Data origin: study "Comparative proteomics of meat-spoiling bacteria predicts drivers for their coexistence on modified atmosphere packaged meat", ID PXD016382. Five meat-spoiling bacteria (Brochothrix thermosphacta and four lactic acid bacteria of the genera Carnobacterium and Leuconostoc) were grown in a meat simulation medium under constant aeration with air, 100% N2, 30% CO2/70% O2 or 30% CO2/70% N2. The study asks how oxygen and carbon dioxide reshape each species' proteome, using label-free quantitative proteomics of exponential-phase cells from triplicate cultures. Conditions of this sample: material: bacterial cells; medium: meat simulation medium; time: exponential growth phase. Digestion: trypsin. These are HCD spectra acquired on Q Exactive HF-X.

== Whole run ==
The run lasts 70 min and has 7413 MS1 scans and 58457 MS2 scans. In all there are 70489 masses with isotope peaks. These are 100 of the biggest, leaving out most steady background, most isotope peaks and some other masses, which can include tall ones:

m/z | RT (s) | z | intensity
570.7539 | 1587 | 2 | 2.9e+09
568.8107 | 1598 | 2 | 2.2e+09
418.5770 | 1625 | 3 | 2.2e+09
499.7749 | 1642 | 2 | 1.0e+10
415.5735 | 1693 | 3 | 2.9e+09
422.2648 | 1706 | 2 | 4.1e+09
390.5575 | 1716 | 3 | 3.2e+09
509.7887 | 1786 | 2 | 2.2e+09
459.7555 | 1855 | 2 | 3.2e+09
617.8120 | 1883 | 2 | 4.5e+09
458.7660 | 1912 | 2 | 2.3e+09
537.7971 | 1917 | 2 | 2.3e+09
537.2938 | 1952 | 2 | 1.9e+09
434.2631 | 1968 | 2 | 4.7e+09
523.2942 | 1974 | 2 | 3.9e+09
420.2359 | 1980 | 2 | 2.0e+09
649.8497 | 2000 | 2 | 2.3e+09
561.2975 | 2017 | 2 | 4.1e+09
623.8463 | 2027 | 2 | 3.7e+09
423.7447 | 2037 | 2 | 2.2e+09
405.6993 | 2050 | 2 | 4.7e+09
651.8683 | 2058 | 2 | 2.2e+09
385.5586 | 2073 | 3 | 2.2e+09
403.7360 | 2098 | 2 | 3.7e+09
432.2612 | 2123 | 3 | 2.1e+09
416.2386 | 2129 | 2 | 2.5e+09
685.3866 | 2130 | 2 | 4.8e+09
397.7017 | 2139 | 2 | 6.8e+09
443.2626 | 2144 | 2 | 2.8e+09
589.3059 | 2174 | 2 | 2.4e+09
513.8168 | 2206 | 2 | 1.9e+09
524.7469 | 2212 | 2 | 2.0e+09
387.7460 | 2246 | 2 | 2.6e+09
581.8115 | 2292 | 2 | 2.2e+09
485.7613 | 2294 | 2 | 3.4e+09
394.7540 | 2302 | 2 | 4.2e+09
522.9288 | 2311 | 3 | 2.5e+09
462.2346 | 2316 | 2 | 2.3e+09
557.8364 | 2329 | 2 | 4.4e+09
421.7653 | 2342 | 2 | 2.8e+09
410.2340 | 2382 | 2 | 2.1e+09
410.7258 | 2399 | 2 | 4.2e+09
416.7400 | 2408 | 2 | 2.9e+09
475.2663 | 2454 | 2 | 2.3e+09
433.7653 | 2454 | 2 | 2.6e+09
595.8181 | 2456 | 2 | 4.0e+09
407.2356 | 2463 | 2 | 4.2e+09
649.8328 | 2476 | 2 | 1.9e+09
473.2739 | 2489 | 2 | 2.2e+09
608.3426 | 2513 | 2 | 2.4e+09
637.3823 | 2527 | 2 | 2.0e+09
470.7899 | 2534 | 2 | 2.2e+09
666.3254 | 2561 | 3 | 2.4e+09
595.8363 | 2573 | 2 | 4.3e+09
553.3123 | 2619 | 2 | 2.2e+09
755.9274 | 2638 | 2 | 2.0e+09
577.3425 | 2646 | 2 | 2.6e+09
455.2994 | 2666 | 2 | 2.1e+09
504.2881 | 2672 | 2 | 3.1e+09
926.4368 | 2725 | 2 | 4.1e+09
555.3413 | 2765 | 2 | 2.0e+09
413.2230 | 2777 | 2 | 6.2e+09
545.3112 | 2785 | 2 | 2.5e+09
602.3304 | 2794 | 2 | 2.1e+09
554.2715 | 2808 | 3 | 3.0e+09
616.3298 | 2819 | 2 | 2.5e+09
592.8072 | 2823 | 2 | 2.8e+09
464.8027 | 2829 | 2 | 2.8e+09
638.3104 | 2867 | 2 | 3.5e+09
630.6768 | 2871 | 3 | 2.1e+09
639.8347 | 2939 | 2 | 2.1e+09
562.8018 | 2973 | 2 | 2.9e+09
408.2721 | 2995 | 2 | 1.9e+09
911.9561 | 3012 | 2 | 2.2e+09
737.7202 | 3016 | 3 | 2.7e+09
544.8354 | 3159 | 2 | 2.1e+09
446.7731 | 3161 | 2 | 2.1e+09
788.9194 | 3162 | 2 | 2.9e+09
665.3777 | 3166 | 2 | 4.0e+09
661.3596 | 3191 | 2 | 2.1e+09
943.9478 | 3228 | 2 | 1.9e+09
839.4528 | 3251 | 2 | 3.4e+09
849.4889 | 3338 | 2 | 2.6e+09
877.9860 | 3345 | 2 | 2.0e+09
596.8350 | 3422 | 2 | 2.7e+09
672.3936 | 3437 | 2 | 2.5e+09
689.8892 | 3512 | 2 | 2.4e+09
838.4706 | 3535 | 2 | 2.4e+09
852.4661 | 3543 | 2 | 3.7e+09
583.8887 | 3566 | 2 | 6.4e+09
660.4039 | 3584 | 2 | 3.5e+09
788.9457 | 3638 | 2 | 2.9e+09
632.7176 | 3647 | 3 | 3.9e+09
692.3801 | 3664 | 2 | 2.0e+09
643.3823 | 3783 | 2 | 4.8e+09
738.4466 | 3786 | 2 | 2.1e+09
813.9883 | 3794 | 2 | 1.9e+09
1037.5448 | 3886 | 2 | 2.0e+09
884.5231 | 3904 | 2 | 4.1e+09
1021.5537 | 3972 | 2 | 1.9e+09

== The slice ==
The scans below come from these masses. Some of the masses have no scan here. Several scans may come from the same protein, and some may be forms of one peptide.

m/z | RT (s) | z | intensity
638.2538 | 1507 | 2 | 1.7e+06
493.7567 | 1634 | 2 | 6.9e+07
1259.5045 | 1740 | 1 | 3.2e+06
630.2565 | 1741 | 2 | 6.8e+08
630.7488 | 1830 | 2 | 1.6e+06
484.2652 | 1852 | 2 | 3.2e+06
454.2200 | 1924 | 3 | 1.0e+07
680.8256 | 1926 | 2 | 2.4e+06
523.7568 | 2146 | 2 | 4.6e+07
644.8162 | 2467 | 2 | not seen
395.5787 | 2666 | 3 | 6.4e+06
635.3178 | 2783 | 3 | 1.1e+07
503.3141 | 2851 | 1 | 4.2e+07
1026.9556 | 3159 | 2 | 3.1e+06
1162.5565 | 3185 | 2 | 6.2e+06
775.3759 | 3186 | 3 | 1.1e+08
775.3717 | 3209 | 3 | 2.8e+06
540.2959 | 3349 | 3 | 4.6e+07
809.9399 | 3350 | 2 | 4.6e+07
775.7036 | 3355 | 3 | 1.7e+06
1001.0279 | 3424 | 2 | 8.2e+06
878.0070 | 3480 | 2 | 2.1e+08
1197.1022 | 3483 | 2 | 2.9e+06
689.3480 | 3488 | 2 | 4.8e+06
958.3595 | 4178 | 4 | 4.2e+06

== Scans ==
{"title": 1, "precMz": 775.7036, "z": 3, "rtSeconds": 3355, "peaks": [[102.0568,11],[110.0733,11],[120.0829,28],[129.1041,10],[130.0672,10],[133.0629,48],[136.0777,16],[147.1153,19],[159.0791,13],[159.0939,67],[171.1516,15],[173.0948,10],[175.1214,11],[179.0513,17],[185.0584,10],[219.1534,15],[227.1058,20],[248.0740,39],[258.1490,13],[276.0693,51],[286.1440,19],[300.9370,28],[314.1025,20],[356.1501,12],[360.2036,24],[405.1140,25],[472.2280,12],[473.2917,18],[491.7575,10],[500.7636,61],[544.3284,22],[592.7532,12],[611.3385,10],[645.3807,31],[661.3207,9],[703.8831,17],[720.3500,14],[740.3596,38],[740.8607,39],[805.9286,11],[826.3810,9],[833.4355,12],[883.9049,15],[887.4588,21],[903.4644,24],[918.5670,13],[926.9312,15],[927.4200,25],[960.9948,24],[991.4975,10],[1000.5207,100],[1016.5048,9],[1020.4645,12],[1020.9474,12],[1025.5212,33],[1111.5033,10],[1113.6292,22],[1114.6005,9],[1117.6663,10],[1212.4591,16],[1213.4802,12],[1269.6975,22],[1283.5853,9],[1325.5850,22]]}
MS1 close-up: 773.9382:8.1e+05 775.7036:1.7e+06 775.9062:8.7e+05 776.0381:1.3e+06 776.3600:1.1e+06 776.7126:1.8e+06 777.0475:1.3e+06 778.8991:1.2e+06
Fragment matches:
y(1) +R 175.1214
y(3) +GQ 360.2036
y(4) +L 473.2917
y(5) +A 544.3284
y(6) +T 645.3807
y(8) +EE 903.4644
y(9) +P 1000.5207
y(9)^2 500.7636
y(12) +GVL 1269.6975
y(13)^2 +H 703.8831
y(15)^2 +GF 805.9286
y(16)^2 +Y 887.4588
y(17)^2 +F 960.9948
y(18)^2 +E 1025.5212
b(2) +N(+0.98)C(+57.02) 276.0693
b(3) +E 405.1140
b(11) 1325.5850
y(9)-H2O^2 491.7575
y(18)-H2O^2 1016.5048
a(2) 248.0740
internal TA 173.0948
internal PE 227.1058
internal PEE 356.1501
imm E 102.0568
imm H 110.0733
imm F 120.0829
imm Y 136.0777
Interpretation: N(+0.98)C(+57.02)EFYGFHGVLPEETALGQR
Probability correct: 0.99

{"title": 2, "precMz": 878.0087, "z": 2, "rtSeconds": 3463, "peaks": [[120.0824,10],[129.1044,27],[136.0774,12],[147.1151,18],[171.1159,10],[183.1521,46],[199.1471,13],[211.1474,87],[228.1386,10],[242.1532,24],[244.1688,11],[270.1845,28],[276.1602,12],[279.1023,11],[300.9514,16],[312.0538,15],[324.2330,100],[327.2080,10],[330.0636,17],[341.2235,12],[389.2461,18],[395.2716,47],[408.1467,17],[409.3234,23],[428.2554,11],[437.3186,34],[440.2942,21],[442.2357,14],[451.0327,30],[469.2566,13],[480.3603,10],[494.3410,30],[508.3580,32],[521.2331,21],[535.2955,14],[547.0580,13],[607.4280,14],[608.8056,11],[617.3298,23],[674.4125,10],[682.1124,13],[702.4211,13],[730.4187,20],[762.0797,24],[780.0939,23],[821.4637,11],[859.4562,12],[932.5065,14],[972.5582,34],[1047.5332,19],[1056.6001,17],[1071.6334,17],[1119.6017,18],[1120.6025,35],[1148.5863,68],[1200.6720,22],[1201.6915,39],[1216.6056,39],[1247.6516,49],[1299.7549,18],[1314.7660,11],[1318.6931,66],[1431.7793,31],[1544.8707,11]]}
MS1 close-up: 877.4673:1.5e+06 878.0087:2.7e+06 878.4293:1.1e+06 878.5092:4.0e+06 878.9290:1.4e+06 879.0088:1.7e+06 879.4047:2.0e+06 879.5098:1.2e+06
Fragment matches:
y(1) +K 147.1151
y(2) +E 276.1602
y(3) +I 389.2461
y(6) +ATI 674.4125
y(8) +EE 932.5065
y(9) +D 1047.5332
y(10) +T 1148.5863
y(11) +V 1247.6516
y(12) +A 1318.6931
y(13) +I 1431.7793
y(14) +I 1544.8707
y(15)^2 +P 821.4637
b(2) +LP 211.1474
b(3) +I 324.2330
b(4) +I 437.3186
b(5) +A 508.3580
b(6) +V 607.4280
y(1)-H2O 129.1044
a(2) 183.1521
a(4) 409.3234
a(5) 480.3603
internal AV 171.1159
internal PIIA 395.2716
internal PIIAV 494.3410
Interpretation: LPIIAVTDEEATIIEK
Probability correct: 0.99

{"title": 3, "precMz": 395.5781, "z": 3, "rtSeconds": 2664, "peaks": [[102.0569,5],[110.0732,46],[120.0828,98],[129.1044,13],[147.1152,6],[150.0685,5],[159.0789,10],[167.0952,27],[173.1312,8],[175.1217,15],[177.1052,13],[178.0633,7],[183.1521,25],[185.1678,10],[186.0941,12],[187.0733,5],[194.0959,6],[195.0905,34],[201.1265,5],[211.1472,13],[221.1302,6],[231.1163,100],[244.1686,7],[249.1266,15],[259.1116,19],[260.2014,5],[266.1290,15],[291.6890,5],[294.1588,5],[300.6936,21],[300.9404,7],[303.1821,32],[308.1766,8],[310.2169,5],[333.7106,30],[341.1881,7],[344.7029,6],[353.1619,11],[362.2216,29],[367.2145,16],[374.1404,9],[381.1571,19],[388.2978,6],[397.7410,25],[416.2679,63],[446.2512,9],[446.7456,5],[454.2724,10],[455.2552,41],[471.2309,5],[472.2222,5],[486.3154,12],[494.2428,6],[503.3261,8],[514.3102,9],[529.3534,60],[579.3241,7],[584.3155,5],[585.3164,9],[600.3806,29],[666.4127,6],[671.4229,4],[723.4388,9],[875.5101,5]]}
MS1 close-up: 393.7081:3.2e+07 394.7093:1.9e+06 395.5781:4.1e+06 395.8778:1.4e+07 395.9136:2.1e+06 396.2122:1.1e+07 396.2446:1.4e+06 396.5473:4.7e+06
Fragment matches:
y(1) +K 147.1152
y(2) +L 260.2014
y(3) +K 388.2978
y(4) +D 503.3261
y(5) +P 600.3806
y(5)^2 300.6936
y(6) +A 671.4229
y(8) +GF 875.5101
b(2) +PI 211.1472
b(3) +V 310.2169
b(5) +GF 514.3102
y(1)-H2O 129.1044
y(5)-H2O^2 291.6890
a(2) 183.1521
a(5) 486.3154
internal PDK 341.1881
internal PDKL 454.2724
imm F 120.0828
Interpretation: PIVGFAPDKLK
Probability correct: 0.98

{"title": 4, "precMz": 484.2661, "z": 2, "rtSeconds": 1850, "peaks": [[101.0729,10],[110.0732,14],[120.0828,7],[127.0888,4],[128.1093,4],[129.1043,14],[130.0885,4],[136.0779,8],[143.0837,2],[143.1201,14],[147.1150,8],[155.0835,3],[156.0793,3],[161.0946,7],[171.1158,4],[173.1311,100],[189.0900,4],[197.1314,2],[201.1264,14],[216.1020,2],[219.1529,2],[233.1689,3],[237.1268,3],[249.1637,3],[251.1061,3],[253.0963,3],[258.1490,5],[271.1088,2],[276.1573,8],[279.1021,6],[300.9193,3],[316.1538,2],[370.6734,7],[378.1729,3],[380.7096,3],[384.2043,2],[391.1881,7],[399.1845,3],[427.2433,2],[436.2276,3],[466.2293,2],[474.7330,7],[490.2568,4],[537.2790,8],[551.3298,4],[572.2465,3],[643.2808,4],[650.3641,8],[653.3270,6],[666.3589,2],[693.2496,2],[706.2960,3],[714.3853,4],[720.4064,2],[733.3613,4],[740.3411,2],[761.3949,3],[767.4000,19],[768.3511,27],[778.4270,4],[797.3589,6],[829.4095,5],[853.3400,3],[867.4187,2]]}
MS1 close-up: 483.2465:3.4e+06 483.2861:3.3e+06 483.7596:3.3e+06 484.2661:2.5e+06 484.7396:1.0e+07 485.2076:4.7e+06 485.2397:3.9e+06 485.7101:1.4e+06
Fragment matches:
y(1) +K 147.1150
y(2) +E 276.1573
y(4) +FK 551.3298
y(5) +D 666.3589
y(6) +T 767.4000
y(6)^2 384.2043
b(2) +SI 201.1264
y(1)-H2O 129.1043
y(1)-NH3 130.0885
y(2)-H2O 258.1490
b(4)-H2O 399.1845
a(2) 173.1311
imm F 120.0828
Interpretation: SITDFKEK
Probability correct: 0.95

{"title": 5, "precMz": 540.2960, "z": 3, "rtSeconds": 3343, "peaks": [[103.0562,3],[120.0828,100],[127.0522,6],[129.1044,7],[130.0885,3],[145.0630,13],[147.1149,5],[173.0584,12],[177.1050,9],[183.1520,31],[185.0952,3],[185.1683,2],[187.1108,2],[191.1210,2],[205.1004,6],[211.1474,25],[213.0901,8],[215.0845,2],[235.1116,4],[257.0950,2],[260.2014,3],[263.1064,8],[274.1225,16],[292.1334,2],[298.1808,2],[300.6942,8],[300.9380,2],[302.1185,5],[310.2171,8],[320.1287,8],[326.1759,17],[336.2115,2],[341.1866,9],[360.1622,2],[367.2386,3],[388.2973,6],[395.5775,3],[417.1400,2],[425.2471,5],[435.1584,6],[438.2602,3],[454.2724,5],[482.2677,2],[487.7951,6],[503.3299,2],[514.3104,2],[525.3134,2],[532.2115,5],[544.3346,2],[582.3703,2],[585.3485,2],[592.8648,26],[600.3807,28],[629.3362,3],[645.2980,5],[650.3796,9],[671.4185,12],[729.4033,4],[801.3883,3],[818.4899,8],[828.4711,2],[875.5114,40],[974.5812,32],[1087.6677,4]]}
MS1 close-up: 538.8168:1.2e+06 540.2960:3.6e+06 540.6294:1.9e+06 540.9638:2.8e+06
Against scan 3, this peptide measures about 434.15 Da heavier. Shared peaks include scan 3's y(1), y(2), y(3), y(4), y(5), y(5)^2, y(6) and y(8). Moved by the same mass: that scan's b(2) to 645.2980 (b(6) here).
Fragment matches:
y(1) +K 147.1149
y(2) +L 260.2014
y(3) +K 388.2973
y(4) +D 503.3299
y(5) +P 600.3807
y(5)^2 300.6942
y(6) +A 671.4185
y(6)^2 336.2115
y(7) +F 818.4899
y(8) +G 875.5114
y(8)^2 438.2602
y(9) +V 974.5812
y(9)^2 487.7951
y(10) +I 1087.6677
y(10)^2 544.3346
y(11)^2 +P 592.8648
y(12)^2 +D 650.3796
b(2) +DG 173.0584
b(3) +F 320.1287
b(4) +D 435.1584
b(5) +P 532.2115
b(6) +I 645.2980
b(8) +VG 801.3883
y(1)-H2O 129.1044
y(1)-NH3 130.0885
y(5)-H2O 582.3703
b(3)-H2O 302.1185
a(2) 145.0630
a(3) 292.1334
internal GF-CO 177.1050
internal PI-CO 183.1520
internal DP-CO 185.0952
internal GF 205.1004
internal PI 211.1474
internal DP 213.0901
internal FD-CO 235.1116
internal FD 263.1064
internal PIV 310.2171
internal DPI 326.1759
internal PDK 341.1866
internal FDP 360.1622
internal PIVG 367.2386
internal DPIV 425.2471
internal PDKL 454.2724
internal PIVGF 514.3104
internal PIVGFA 585.3485
imm F 120.0828
Interpretation: DGFDPIVGFAPDKLK
Probability correct: 0.99

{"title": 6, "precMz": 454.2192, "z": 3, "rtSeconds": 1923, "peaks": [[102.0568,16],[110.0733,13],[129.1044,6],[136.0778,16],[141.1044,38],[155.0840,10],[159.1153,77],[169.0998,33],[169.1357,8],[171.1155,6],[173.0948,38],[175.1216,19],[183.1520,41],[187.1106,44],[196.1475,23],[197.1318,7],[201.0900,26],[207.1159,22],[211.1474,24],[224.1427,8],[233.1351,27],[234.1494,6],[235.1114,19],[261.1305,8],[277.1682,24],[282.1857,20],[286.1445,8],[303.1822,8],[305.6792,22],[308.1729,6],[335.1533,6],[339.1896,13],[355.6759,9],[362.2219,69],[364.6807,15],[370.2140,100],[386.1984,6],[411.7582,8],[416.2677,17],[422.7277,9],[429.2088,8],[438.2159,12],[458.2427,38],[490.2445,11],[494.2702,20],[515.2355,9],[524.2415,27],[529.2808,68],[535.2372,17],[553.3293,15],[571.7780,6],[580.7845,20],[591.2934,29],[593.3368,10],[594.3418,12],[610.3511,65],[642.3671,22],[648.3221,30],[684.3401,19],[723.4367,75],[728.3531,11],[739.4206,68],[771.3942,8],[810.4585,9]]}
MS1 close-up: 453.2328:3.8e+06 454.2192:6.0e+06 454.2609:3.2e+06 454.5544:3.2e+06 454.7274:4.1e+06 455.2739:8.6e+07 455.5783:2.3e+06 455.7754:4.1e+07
Fragment matches:
y(1) +R 175.1216
y(4) +SNN 490.2445
y(5) +T 591.2934
y(6) +H 728.3531
y(6)^2 364.6807
y(7)^2 +F 438.2159
y(9)^2 +GD 524.2415
y(10)^2 +I 580.7845
b(2) +AE 201.0900
y(6)-H2O^2 355.6759
y(7)-H2O^2 429.2088
y(9)-H2O^2 515.2355
y(10)-H2O^2 571.7780
a(2) 173.0948
imm E 102.0568
imm H 110.0733
Interpretation: AEIGDFHTSNNR
Probability correct: 0.99

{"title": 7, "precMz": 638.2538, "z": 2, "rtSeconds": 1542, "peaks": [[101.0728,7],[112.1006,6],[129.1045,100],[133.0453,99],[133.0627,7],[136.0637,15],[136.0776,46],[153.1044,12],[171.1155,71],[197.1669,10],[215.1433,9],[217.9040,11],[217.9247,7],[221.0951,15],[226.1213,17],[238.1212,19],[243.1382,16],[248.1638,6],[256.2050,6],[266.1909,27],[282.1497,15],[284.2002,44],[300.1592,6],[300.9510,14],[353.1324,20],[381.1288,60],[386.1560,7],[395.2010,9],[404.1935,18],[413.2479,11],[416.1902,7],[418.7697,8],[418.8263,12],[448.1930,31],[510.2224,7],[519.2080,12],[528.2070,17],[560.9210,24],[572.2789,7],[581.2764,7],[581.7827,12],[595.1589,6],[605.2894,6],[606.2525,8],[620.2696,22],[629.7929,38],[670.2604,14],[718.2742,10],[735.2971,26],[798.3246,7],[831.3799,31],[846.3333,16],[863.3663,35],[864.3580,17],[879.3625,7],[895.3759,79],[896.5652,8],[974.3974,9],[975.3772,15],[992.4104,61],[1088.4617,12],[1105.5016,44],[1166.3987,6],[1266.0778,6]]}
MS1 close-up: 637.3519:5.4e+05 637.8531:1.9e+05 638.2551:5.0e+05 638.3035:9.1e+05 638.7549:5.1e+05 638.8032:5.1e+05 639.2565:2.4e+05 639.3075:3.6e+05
Fragment matches:
y(2) +TK 248.1638
y(3) +M(+15.99) 395.2010
y(4) +D 510.2224
y(5) +C(+57.02) 670.2604
y(6) +Q 798.3246
y(7) +P 895.3759
y(7)^2 448.1930
y(8)^2 +C(+57.02) 528.2070
b(2) +YG 221.0951
b(3) +C(+57.02) 381.1288
y(1)-H2O 129.1045
y(7)-CH4SO 831.3799
y(7)-CH4SO^2 416.1902
y(8)-H2O^2 519.2080
a(3) 353.1324
prec-CH4SO^2 606.2525
internal C(+57.02)PQ 386.1560
imm Q 101.0728
imm C(cam) 133.0453
imm Y 136.0776
Interpretation: YGC(+57.02)PQC(+57.02)DM(+15.99)TK
Probability correct: 0.99

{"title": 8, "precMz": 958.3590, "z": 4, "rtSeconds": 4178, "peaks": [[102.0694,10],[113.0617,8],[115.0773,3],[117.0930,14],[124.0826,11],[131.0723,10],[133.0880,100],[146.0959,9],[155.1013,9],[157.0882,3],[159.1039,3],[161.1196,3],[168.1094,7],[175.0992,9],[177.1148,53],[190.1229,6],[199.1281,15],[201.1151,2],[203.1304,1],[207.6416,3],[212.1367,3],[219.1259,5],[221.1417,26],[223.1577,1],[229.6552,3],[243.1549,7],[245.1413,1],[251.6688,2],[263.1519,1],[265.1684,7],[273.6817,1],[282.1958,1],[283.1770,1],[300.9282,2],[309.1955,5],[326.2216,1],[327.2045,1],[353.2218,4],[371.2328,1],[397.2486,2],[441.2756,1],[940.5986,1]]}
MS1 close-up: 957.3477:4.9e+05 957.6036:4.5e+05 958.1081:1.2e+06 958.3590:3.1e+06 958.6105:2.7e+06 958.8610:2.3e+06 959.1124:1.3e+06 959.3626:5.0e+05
Fragment matches: -
Interpretation: unassigned

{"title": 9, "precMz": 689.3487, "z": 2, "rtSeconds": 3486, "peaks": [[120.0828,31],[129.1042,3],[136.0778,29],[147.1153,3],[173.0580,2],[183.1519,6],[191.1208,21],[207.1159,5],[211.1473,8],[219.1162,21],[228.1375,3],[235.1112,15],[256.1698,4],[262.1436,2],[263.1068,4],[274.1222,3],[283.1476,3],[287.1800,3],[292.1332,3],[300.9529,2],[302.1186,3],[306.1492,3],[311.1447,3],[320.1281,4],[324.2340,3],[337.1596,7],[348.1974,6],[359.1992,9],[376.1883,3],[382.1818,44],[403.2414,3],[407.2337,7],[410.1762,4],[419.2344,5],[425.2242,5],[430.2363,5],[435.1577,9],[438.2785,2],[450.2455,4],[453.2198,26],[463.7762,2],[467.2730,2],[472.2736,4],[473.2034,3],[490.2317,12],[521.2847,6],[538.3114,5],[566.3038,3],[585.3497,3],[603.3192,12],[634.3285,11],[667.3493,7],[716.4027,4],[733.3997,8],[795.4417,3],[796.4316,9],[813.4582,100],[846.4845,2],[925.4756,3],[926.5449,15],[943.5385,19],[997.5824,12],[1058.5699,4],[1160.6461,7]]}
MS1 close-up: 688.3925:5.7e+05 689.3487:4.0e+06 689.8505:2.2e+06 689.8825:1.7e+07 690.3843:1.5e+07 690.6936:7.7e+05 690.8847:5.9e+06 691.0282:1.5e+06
Relative to scan 5, the neutral mass is about 241.18 Da lighter. Recurring here: scan 5's b(2), b(3), b(4) and y(1). Moved by the same mass: scan 5's y(4) to 262.1436 (y(2) here), y(5) to 359.1992 (y(3) here), y(6) to 430.2363 (y(4) here), y(8) to 634.3285 (y(6) here), y(9) to 733.3997 (y(7) here).
Fragment matches:
y(1) +K 147.1153
y(2) +D 262.1436
y(3) +P 359.1992
y(4) +A 430.2363
y(6) +GF 634.3285
y(7) +V 733.3997
y(8) +I 846.4845
y(9) +P 943.5385
y(9)^2 472.2736
y(10) +D 1058.5699
y(11)^2 +F 603.3192
b(2) +DG 173.0580
b(3) +F 320.1281
b(4) +D 435.1577
y(1)-H2O 129.1042
b(3)-H2O 302.1186
a(3) 292.1332
internal PIVGFA 585.3497
imm F 120.0828
Interpretation: DGFDPIVGFAPDK
Probability correct: 0.99
Probable co-eluting peptide: AFYALPLLNNDK [z=2] - b(2) 219.1162, y(3) 376.1883, b(3) 382.1818, b(4) 453.2198, y(4) 490.2317, b(5) 566.3038, y(6) 716.4027, y(7) 813.4582, y(8) 926.5449, y(9) 997.5824, y(10) 1160.6461

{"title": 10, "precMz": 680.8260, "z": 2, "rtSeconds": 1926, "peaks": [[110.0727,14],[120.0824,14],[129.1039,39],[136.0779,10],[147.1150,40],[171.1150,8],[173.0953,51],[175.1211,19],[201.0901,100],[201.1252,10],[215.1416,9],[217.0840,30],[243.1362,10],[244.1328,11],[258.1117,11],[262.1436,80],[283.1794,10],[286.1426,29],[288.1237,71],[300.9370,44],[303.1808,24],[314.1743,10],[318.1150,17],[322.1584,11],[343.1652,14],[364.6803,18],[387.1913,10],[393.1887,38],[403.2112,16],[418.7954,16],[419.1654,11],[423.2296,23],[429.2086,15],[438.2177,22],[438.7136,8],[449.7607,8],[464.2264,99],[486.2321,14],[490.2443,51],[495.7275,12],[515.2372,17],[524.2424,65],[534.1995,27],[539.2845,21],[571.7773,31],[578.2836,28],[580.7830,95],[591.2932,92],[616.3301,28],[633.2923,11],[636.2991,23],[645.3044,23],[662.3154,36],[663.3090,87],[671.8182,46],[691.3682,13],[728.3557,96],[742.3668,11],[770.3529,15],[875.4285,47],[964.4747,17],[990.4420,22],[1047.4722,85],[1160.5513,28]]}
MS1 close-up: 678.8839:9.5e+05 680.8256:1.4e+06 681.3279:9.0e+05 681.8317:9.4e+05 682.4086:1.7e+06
The same neutral mass as scan 6, in a different charge state and at about the same time. The peaks in common include scan 6's y(1), y(4), y(5), y(6), y(6)^2, y(7)^2, y(9)^2 and y(10)^2.
Fragment matches:
y(1) +R 175.1211
y(3) +NN 403.2112
y(4) +S 490.2443
y(5) +T 591.2932
y(6) +H 728.3557
y(6)^2 364.6803
y(7) +F 875.4285
y(7)^2 438.2177
y(8) +D 990.4420
y(8)^2 495.7275
y(9) +G 1047.4722
y(9)^2 524.2424
y(10) +I 1160.5513
y(10)^2 580.7830
y(11)^2 +E 645.3044
b(2) +AE 201.0901
b(3) +I 314.1743
b(5) +GD 486.2321
b(6) +F 633.2923
b(7) +H 770.3529
y(7)-H2O^2 429.2086
y(9)-H2O^2 515.2372
y(10)-H2O^2 571.7773
y(11)-H2O^2 636.2991
a(2) 173.0953
prec-H2O^2 671.8182
internal IG 171.1150
internal EI-CO 215.1416
internal EI 243.1362
internal IGD 286.1426
imm H 110.0727
imm F 120.0824
Interpretation: AEIGDFHTSNNR
Probability correct: 0.99

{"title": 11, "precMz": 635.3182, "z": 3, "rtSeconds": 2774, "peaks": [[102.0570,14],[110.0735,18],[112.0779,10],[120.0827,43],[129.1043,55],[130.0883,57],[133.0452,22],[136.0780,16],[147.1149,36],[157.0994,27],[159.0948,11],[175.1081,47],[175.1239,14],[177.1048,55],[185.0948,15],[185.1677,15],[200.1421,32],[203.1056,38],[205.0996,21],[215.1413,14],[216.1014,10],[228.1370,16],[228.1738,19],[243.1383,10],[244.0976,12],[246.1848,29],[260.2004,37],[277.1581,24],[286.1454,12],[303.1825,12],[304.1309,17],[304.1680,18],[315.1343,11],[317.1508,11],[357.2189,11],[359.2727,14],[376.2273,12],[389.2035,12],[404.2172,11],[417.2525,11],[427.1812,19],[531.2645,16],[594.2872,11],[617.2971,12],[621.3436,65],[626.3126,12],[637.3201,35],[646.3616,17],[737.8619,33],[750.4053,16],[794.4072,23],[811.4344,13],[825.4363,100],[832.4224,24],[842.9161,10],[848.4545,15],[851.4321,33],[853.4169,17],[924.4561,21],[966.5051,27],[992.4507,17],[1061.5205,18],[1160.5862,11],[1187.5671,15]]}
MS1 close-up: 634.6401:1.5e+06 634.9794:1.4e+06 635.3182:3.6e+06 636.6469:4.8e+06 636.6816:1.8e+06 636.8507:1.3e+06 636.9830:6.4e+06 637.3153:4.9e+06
Fragment matches:
y(1) +K 147.1149
y(2) +V 246.1848
y(7) 924.4561
y(8) +H 1061.5205
y(8)^2 531.2645
y(9) +V 1160.5862
y(12)^2 +NEA 737.8619
y(13)^2 +I 794.4072
y(14)^2 +N 851.4321
b(2) +TT 203.1056
b(3) +N 317.1508
y(1)-H2O 129.1043
y(1)-NH3 130.0883
y(2)-H2O 228.1738
y(3)-H2O 357.2189
y(14)-NH3^2 842.9161
b(2)-H2O 185.0948
a(2) 175.1081
internal NEA 315.1343
imm E 102.0570
imm H 110.0735
imm Y 136.0780
imm W 159.0948
Interpretation: TTNINEAVHYEAWEVK
Probability correct: 0.99

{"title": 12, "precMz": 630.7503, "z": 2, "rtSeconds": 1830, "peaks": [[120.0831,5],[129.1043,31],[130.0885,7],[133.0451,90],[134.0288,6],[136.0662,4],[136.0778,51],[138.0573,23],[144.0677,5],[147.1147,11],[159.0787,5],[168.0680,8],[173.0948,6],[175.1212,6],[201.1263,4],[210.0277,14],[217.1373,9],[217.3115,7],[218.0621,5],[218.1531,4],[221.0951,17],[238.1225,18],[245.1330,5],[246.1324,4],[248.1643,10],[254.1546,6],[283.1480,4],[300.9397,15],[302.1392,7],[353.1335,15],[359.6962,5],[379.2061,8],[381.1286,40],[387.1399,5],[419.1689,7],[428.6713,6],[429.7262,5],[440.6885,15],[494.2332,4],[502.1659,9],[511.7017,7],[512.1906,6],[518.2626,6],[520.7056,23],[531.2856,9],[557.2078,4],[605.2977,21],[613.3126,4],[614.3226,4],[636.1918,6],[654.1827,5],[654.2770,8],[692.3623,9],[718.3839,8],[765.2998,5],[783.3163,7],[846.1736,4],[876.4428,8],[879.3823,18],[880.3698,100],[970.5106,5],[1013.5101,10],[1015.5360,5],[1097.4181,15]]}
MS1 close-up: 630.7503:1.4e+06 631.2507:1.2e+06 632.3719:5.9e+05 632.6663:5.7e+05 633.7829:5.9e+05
Relative to scan 7, this peptide measures about 15.01 Da lighter. The peaks in common include that scan's b(2), b(3) and y(2). Shifted by that mass, divided by the ion's charge: that scan's y(6) to 783.3163, y(7) to 880.3698, y(7)^2 to 440.6885, y(8)^2 to 520.7056.
Fragment matches:
y(1) +K 147.1147
y(2) +T 248.1643
y(3) +M 379.2061
y(4) +D 494.2332
y(5) +C(+57.02) 654.2770
y(6) +Q(+0.98) 783.3163
y(7) +P 880.3698
y(7)^2 440.6885
y(8)^2 +C(+57.02) 520.7056
y(9) +G 1097.4181
b(2) +YG 221.0951
b(3) +C(+57.02) 381.1286
y(1)-H2O 129.1043
y(1)-NH3 130.0885
y(6)-H2O 765.2998
y(8)-H2O^2 511.7017
y(8)-NH3^2 512.1906
a(3) 353.1335
internal GC(+57.02) 218.0621
internal C(+57.02)PQ(+0.98) 387.1399
internal PQ(+0.98)C(+57.02)D 502.1659
imm C(cam) 133.0451
imm Y 136.0778
Interpretation: YGC(+57.02)PQ(+0.98)C(+57.02)DMTK
Probability correct: 0.98

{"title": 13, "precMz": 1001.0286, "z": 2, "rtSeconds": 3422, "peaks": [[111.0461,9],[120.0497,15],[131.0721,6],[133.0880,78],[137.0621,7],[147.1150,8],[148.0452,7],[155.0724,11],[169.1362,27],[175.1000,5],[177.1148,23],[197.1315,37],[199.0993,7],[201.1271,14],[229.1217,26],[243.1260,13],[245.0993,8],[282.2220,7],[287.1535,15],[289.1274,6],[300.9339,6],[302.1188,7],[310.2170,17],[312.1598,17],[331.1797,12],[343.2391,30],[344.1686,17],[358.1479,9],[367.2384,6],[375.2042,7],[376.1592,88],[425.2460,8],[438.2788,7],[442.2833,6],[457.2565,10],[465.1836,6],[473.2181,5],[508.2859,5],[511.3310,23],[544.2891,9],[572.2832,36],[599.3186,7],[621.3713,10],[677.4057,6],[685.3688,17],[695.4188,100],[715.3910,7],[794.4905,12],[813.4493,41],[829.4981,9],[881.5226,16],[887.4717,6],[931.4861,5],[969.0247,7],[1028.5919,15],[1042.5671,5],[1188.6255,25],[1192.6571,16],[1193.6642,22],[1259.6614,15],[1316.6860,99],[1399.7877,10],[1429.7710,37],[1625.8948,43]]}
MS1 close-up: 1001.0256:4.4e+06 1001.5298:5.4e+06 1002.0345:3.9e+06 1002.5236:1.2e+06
Fragment matches:
y(1) +K 147.1150
y(3) +PV 343.2391
y(5) +PA 511.3310
y(7) +PS 695.4188
y(8) +V 794.4905
y(9) +S 881.5226
y(10) +F 1028.5919
y(11) +C(+57.02) 1188.6255
y(12) +A 1259.6614
y(13) +G 1316.6860
y(14) +I 1429.7710
y(14)^2 715.3910
y(16) +PV 1625.8948
y(16)^2 813.4493
b(2) +DL 229.1217
b(3) +M(+15.99) 376.1592
b(4) +P 473.2181
b(5) +V 572.2832
b(6) +I 685.3688
y(7)-H2O 677.4057
b(3)-CH4SO 312.1598
b(3)-H2O 358.1479
b(5)-CH4SO 508.2859
b(6)-CH4SO 621.3713
a(2) 201.1271
a(5) 544.2891
prec-CH4SO^2 969.0247
internal PV-CO 169.1362
internal PV 197.1315
internal M(+15.99)P 245.0993
internal PVI 310.2170
internal M(+15.99)PV 344.1686
internal PVIG 367.2384
internal PVIGA 438.2788
internal LM(+15.99)PV 457.2565
Interpretation: DLM(+15.99)PVIGAC(+57.02)FSVPSPAPVK
Probability correct: 0.99

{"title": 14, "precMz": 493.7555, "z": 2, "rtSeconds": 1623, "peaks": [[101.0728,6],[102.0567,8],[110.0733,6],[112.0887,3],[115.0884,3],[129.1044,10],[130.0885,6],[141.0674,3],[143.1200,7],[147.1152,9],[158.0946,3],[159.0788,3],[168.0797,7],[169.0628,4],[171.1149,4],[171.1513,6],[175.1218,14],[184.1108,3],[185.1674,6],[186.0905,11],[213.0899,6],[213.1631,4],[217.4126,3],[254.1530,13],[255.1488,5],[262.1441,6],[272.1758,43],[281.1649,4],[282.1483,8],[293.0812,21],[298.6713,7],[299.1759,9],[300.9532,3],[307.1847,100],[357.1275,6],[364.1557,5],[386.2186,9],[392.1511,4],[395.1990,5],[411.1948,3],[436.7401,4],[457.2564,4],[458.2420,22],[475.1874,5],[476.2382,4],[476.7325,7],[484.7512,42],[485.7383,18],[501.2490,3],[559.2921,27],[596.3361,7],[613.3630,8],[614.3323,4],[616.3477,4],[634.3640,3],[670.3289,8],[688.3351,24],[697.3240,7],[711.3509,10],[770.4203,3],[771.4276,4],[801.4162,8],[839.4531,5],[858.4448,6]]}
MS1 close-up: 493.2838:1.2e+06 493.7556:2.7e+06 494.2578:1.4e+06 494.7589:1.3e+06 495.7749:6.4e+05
Fragment matches:
y(1) +R 175.1218
y(2) +P 272.1758
y(4) +GE 458.2420
y(5) +T 559.2921
y(6) +E 688.3351
y(7) +I 801.4162
y(8) +G 858.4448
b(2) +QG 186.0905
b(3) +I 299.1759
y(2)-NH3 255.1488
y(6)-H2O 670.3289
b(2)-H2O 168.0797
b(2)-NH3 169.0628
b(3)-H2O 281.1649
b(3)-NH3 282.1483
b(4)-NH3 411.1948
b(7)-H2O 697.3240
a(1) 101.0728
a(2) 158.0946
prec-H2O^2 484.7512
internal TG-H2O 141.0674
internal GI-CO 143.1200
internal TG 159.0788
internal GI 171.1149
imm E 102.0567
imm R-NH3 112.0887
Interpretation: QGIETGEPR
Probability correct: 0.99

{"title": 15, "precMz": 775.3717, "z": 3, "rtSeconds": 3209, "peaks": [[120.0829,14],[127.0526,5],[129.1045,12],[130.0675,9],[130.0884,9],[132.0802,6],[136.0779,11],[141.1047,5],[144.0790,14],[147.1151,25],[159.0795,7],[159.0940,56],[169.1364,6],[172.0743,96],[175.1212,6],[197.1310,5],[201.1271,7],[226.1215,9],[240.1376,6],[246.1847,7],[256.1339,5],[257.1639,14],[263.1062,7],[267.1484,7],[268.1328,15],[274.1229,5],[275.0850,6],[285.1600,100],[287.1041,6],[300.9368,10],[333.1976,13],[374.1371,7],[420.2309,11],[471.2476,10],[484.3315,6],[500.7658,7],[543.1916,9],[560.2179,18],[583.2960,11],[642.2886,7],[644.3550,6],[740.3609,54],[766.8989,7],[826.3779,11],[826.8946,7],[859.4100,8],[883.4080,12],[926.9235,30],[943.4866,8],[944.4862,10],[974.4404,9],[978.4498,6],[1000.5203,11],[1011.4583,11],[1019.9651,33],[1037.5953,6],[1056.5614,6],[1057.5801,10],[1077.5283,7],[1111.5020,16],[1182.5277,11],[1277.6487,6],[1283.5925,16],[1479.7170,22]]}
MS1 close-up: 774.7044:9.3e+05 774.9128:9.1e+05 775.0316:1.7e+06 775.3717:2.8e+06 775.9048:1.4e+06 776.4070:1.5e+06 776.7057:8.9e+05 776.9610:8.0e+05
Fragment matches:
y(1) +K 147.1151
y(2) +W 333.1976
y(3) +S 420.2309
y(4) +Y 583.2960
y(6) +FE 859.4100
y(7) +D 974.4404
y(8) +H 1111.5020
y(10) +TA 1283.5925
y(12) +PV 1479.7170
y(12)^2 740.3609
y(14)^2 +GD 826.3779
y(15)^2 +N 883.4080
y(16)^2 +S 926.9235
y(17)^2 +W 1019.9651
b(2) +NG 172.0743
b(3) +I 285.1600
y(1)-H2O 129.1045
y(1)-NH3 130.0884
y(17)-NH3^2 1011.4583
b(3)-H2O 267.1484
b(3)-NH3 268.1328
a(2) 144.0790
a(3) 257.1639
internal PV-CO 169.1364
internal PV 197.1310
internal VT 201.1271
internal DF 263.1062
internal WS 274.1229
internal NGD 287.1041
internal SNGD 374.1371
imm F 120.0829
imm Y 136.0779
imm W 159.0940
Interpretation: NGIWSNGDPVTAHDFEYSWK selected as M+1
Probability correct: 0.90

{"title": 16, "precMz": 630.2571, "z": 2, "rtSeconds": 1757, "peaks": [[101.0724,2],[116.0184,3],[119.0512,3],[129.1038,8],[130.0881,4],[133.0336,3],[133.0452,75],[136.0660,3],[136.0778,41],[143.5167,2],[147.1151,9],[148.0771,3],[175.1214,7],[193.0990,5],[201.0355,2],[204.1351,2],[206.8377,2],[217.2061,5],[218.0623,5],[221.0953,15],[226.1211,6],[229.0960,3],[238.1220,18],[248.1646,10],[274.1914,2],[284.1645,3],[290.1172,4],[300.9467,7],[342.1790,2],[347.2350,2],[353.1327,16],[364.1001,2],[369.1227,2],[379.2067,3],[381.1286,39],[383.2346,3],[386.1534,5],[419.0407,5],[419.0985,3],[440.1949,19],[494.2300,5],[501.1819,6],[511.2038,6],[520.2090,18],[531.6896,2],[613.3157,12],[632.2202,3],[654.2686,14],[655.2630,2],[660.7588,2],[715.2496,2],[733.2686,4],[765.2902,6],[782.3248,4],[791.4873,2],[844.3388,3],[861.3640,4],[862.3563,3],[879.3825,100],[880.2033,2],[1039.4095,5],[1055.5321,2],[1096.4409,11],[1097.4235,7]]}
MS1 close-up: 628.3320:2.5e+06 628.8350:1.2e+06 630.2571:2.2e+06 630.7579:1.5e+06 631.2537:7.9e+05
Against scan 12, the neutral mass is about 0.99 Da lighter. The peaks in common include that scan's b(2), b(3), y(1), y(2), y(3), y(4) and y(5). Shifted by that mass, divided by the ion's charge: that scan's y(6) to 782.3248, y(7) to 879.3825, y(7)^2 to 440.1949, y(8)^2 to 520.2090, y(9) to 1096.4409.
Fragment matches:
y(1) +K 147.1151
y(2) +T 248.1646
y(3) +M 379.2067
y(4) +D 494.2300
y(5) +C(+57.02) 654.2686
y(6) +Q 782.3248
y(7) +P 879.3825
y(7)^2 440.1949
y(8) +C(+57.02) 1039.4095
y(8)^2 520.2090
y(9) +G 1096.4409
b(2) +YG 221.0953
b(3) +C(+57.02) 381.1286
y(1)-H2O 129.1038
y(1)-NH3 130.0881
y(7)-H2O 861.3640
y(7)-NH3 862.3563
y(8)-H2O^2 511.2038
a(2) 193.0990
a(3) 353.1327
internal GC(+57.02) 218.0623
internal PQ 226.1211
internal C(+57.02)PQ 386.1534
internal PQC(+57.02)D 501.1819
imm Q 101.0724
imm C(cam) 133.0452
imm Y 136.0778
Interpretation: YGC(+57.02)PQC(+57.02)DMTK
Probability correct: 0.99

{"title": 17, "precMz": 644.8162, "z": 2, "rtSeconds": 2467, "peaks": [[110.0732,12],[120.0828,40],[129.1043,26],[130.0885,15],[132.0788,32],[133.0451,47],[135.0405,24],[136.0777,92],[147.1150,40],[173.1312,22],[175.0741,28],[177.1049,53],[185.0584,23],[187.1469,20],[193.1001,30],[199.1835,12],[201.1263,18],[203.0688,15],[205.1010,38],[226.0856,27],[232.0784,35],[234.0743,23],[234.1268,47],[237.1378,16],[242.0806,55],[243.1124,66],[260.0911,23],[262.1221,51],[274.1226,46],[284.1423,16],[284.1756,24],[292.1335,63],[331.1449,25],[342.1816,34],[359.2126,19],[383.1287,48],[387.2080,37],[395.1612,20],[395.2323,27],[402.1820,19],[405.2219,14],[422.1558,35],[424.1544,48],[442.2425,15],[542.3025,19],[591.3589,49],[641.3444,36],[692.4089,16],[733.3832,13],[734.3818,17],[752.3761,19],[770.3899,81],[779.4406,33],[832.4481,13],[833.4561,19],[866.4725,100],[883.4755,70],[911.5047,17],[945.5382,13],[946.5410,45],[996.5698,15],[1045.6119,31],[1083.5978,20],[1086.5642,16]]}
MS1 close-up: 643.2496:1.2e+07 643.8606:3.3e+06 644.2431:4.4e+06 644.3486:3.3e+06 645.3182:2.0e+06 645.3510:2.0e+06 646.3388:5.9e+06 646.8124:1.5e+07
Fragment matches:
y(1) +K 147.1150
y(3) +TF 395.2323
y(5) +PV 591.3589
y(6) +T 692.4089
y(7) +S 779.4406
y(8) +S 866.4725
y(10) +GY 1086.5642
b(2) +DS 203.0688
b(3) +G 260.0911
y(1)-H2O 129.1043
y(1)-NH3 130.0885
b(2)-H2O 185.0584
b(3)-H2O 242.0806
a(2) 175.0741
internal SGYS 395.1612
imm F 120.0828
imm Y 136.0777
Interpretation: DSGYSSTPVTFK
Probability correct: 0.99
Probable co-eluting peptide: NQVLVNETELK [z=2] - b(2) 243.1124, b(3) 342.1816, y(6) 733.3832, y(7) 832.4481, y(8) 945.5382

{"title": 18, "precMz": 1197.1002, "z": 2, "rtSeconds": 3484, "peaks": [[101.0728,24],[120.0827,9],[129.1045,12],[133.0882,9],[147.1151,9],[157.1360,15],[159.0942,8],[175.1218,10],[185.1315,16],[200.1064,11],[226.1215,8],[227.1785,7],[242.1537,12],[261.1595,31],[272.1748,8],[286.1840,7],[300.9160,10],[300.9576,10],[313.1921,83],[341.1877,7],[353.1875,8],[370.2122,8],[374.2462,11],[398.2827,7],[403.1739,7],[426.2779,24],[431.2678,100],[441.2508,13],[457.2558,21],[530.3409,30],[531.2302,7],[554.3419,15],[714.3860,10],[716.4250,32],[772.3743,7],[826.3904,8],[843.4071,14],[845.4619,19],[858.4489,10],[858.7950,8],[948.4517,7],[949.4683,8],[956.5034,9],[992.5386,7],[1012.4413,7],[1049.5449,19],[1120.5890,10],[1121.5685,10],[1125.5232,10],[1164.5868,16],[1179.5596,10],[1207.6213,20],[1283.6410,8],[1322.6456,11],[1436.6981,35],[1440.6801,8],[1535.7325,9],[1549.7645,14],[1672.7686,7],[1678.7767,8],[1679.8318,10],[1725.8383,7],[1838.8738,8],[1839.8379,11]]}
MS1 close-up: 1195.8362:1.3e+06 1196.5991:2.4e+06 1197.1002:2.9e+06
Fragment matches:
y(1) +K 147.1151
y(2) +N 261.1595
y(3) +L 374.2462
y(4) +G 431.2678
y(5) +V 530.3409
y(6) +W 716.4250
y(7) +E 845.4619
y(8) +F 992.5386
y(9) +G 1049.5449
y(10) +A 1120.5890
y(11) +S 1207.6213
y(12) +D 1322.6456
y(13) +N 1436.6981
y(14) +I 1549.7645
y(16) +C(+57.02)E 1838.8738
b(2) +IA 185.1315
b(3) +Q 313.1921
b(4) +L 426.2779
b(5) +Q 554.3419
b(7) +C(+57.02)E 843.4071
b(8) +I 956.5034
y(1)-H2O 129.1045
b(7)-NH3 826.3904
a(2) 157.1360
a(4) 398.2827
internal AQ 200.1064
internal QL 242.1537
internal QLQ 370.2122
internal C(+57.02)EI 403.1739
internal AQLQ 441.2508
internal LQC(+57.02)E 531.2302
imm Q 101.0728
imm F 120.0827
imm W 159.0942
Interpretation: IAQLQC(+57.02)EINDSAGFEWVGLNK selected as M+1
Probability correct: 0.99

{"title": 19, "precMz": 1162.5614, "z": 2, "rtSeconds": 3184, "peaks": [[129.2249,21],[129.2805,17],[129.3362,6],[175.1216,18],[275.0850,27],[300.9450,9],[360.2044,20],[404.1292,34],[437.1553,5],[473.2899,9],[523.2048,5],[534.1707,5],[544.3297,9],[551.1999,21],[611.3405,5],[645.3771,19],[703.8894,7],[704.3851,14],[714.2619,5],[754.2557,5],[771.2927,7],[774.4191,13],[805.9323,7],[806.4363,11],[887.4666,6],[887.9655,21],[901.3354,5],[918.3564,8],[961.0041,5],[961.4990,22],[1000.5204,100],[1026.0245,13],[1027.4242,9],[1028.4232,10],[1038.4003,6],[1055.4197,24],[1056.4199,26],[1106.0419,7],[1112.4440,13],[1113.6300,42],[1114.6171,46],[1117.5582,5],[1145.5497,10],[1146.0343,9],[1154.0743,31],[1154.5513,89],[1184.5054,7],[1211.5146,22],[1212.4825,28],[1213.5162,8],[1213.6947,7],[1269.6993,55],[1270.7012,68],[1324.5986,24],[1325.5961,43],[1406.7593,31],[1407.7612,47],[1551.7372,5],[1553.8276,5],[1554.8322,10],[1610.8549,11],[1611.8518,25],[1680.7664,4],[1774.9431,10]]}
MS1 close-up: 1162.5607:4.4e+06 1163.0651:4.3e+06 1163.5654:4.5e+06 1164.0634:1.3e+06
Against scan 1, this peptide measures about 0.98 Da lighter. Shared peaks include scan 1's y(5), y(6), y(9), y(12), y(13)^2, y(15)^2, y(16)^2 and y(17)^2. Shifted by that mass: scan 1's b(2) to 275.0850, b(3) to 404.1292, b(11) to 1324.5986.
Fragment matches:
y(1) +R 175.1216
y(3) +GQ 360.2044
y(4) +L 473.2899
y(5) +A 544.3297
y(6) +T 645.3771
y(7) +E 774.4191
y(9) +PE 1000.5204
y(12) +GVL 1269.6993
y(13) +H 1406.7593
y(13)^2 703.8894
y(14) +F 1553.8276
y(15) +G 1610.8549
y(15)^2 805.9323
y(16)^2 +Y 887.4666
y(17)^2 +F 961.0041
b(2) +NC(+57.02) 275.0850
b(3) +E 404.1292
b(4) +F 551.1999
b(5) +Y 714.2619
b(6) +G 771.2927
b(7) +F 918.3564
b(8) +H 1055.4197
b(9) +G 1112.4440
b(10) +V 1211.5146
b(11) +L 1324.5986
b(4)-NH3 534.1707
b(6)-NH3 754.2557
b(7)-NH3 901.3354
b(8)-NH3 1038.4003
a(4) 523.2048
a(8) 1027.4242
internal C(+57.02)EF 437.1553
y(15)^2 iso1 806.4363
a(8) iso1 1028.4232
b(8) iso1 1056.4199
y(12) iso1 1270.7012
y(13) iso1 1407.7612
Interpretation: NC(+57.02)EFYGFHGVLPEETALGQR
Probability correct: 0.99

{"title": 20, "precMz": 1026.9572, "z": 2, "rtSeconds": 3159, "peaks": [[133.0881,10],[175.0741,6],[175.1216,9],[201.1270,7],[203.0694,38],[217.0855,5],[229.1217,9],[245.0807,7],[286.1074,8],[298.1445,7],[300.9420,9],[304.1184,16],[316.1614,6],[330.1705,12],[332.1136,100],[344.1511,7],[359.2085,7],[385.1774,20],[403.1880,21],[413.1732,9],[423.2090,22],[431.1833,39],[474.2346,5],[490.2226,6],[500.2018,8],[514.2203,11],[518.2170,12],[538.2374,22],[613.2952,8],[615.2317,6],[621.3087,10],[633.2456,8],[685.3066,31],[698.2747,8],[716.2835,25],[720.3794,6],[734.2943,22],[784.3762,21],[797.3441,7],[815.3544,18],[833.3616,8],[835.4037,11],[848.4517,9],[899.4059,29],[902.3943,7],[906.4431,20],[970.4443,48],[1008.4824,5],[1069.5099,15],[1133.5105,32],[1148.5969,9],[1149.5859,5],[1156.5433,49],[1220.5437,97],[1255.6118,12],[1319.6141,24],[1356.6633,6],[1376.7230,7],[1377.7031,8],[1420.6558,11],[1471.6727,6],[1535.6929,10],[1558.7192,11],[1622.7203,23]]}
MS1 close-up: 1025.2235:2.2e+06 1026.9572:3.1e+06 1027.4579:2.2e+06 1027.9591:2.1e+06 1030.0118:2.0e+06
Fragment matches:
y(1) +R 175.1216
y(3) +TM(+15.99) 423.2090
y(4) +D 538.2374
y(5) +F 685.3066
y(6) +V 784.3762
y(7) +D 899.4059
y(8) +A 970.4443
y(9) +Y 1133.5105
y(10) +S 1220.5437
y(11) +V 1319.6141
y(12) +T 1420.6558
y(13) +D 1535.6929
y(14) +S 1622.7203
b(2) +SD 203.0694
b(3) +E 332.1136
b(4) +V 431.1833
b(5) +S 518.2170
b(6) +D 633.2456
b(7) +T 734.2943
b(8) +V 833.3616
y(3)-CH4SO 359.2085
y(4)-CH4SO 474.2346
y(5)-CH4SO 621.3087
y(6)-CH4SO 720.3794
y(7)-CH4SO 835.4037
y(8)-CH4SO 906.4431
y(9)-CH4SO 1069.5099
y(10)-CH4SO 1156.5433
y(11)-CH4SO 1255.6118
y(12)-CH4SO 1356.6633
y(14)-CH4SO 1558.7192
b(4)-H2O 413.1732
b(5)-H2O 500.2018
b(6)-H2O 615.2317
b(7)-H2O 716.2835
b(8)-H2O 815.3544
b(9)-H2O 902.3943
a(2) 175.0741
a(3) 304.1184
a(4) 403.1880
a(5) 490.2226
internal TV 201.1270
internal DT 217.0855
internal EV 229.1217
internal DE 245.0807
internal DEV 344.1511
Interpretation: SDEVSDTVSYADVFDTM(+15.99)R
Probability correct: 0.99

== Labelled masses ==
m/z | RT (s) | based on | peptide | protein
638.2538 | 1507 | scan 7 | YGC(+57.02)PQC(+57.02)DM(+15.99)TK | NrdH-redoxin (A0A1D2L9A2)
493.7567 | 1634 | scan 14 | QGIETGEPR | dapA
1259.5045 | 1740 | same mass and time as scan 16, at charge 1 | YGC(+57.02)PQC(+57.02)DMTK | NrdH-redoxin (A0A1D2L9A2)
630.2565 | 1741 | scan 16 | YGC(+57.02)PQC(+57.02)DMTK | NrdH-redoxin (A0A1D2L9A2)
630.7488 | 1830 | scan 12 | YGC(+57.02)PQ(+0.98)C(+57.02)DMTK | NrdH-redoxin (A0A1D2L9A2)
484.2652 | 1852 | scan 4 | SITDFKEK | dapA
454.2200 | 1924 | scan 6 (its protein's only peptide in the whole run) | AEIGDFHTSNNR | Phage capsid protein (A0A1D2LL18) (rests on one peptide)
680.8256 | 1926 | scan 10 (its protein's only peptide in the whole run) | AEIGDFHTSNNR | Phage capsid protein (A0A1D2LL18) (rests on one peptide)
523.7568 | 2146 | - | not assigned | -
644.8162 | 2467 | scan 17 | DSGYSSTPVTFK | NrdH-redoxin (A0A1D2L9A2)
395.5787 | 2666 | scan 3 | PIVGFAPDKLK | NrdH-redoxin (A0A1D2L9A2)
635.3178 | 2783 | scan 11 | TTNINEAVHYEAWEVK | NUDIX domain-containing protein (A0A1D2L5I8)
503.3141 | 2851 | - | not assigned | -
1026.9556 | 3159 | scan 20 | SDEVSDTVSYADVFDTM(+15.99)R | folB
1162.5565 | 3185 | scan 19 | NC(+57.02)EFYGFHGVLPEETALGQR | folB
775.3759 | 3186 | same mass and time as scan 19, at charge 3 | NC(+57.02)EFYGFHGVLPEETALGQR | folB
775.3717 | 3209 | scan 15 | NGIWSNGDPVTAHDFEYSWK selected as M+1 | Peptide ABC transporter substrate-binding protein (A0A1D2LU74)
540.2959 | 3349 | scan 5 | DGFDPIVGFAPDKLK | NrdH-redoxin (A0A1D2L9A2)
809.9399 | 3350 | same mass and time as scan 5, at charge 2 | DGFDPIVGFAPDKLK | NrdH-redoxin (A0A1D2L9A2)
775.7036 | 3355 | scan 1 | N(+0.98)C(+57.02)EFYGFHGVLPEETALGQR | folB
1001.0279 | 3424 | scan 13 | DLM(+15.99)PVIGAC(+57.02)FSVPSPAPVK | dapA
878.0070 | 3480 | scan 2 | LPIIAVTDEEATIIEK | dapA
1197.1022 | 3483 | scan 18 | IAQLQC(+57.02)EINDSAGFEWVGLNK selected as M+1 | NUDIX domain-containing protein (A0A1D2L5I8)
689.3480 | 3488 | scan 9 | DGFDPIVGFAPDK | NrdH-redoxin (A0A1D2L9A2)
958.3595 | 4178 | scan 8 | not assigned | -

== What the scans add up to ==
- Scans 1, 19 and 20: 2 peptides of 7,8-dihydroneopterin aldolase (folB, A0A1D2LGS3). These scans cover residues 8-27 and 44-61 of its 123 residues.
- Scans 2, 4, 13 and 14: 4 peptides of 4-hydroxy-tetrahydrodipicolinate synthase (dapA, A0A2X0RXX7). These scans cover residues 236-254 and 260-292 of its 294 residues.
- Scans 3, 5, 7, 9, 12, 16 and 17: 5 peptides of NrdH-redoxin (BTBSAS_210026, A0A1D2L9A2). These scans cover residues 10-19 and 46-72 of its 76 residues.
- Scans 11 and 18: 2 peptides of NUDIX domain-containing protein (CNY62_06645, A0A1D2L5I8). These scans cover residues 103-123 and 145-160 of its 164 residues.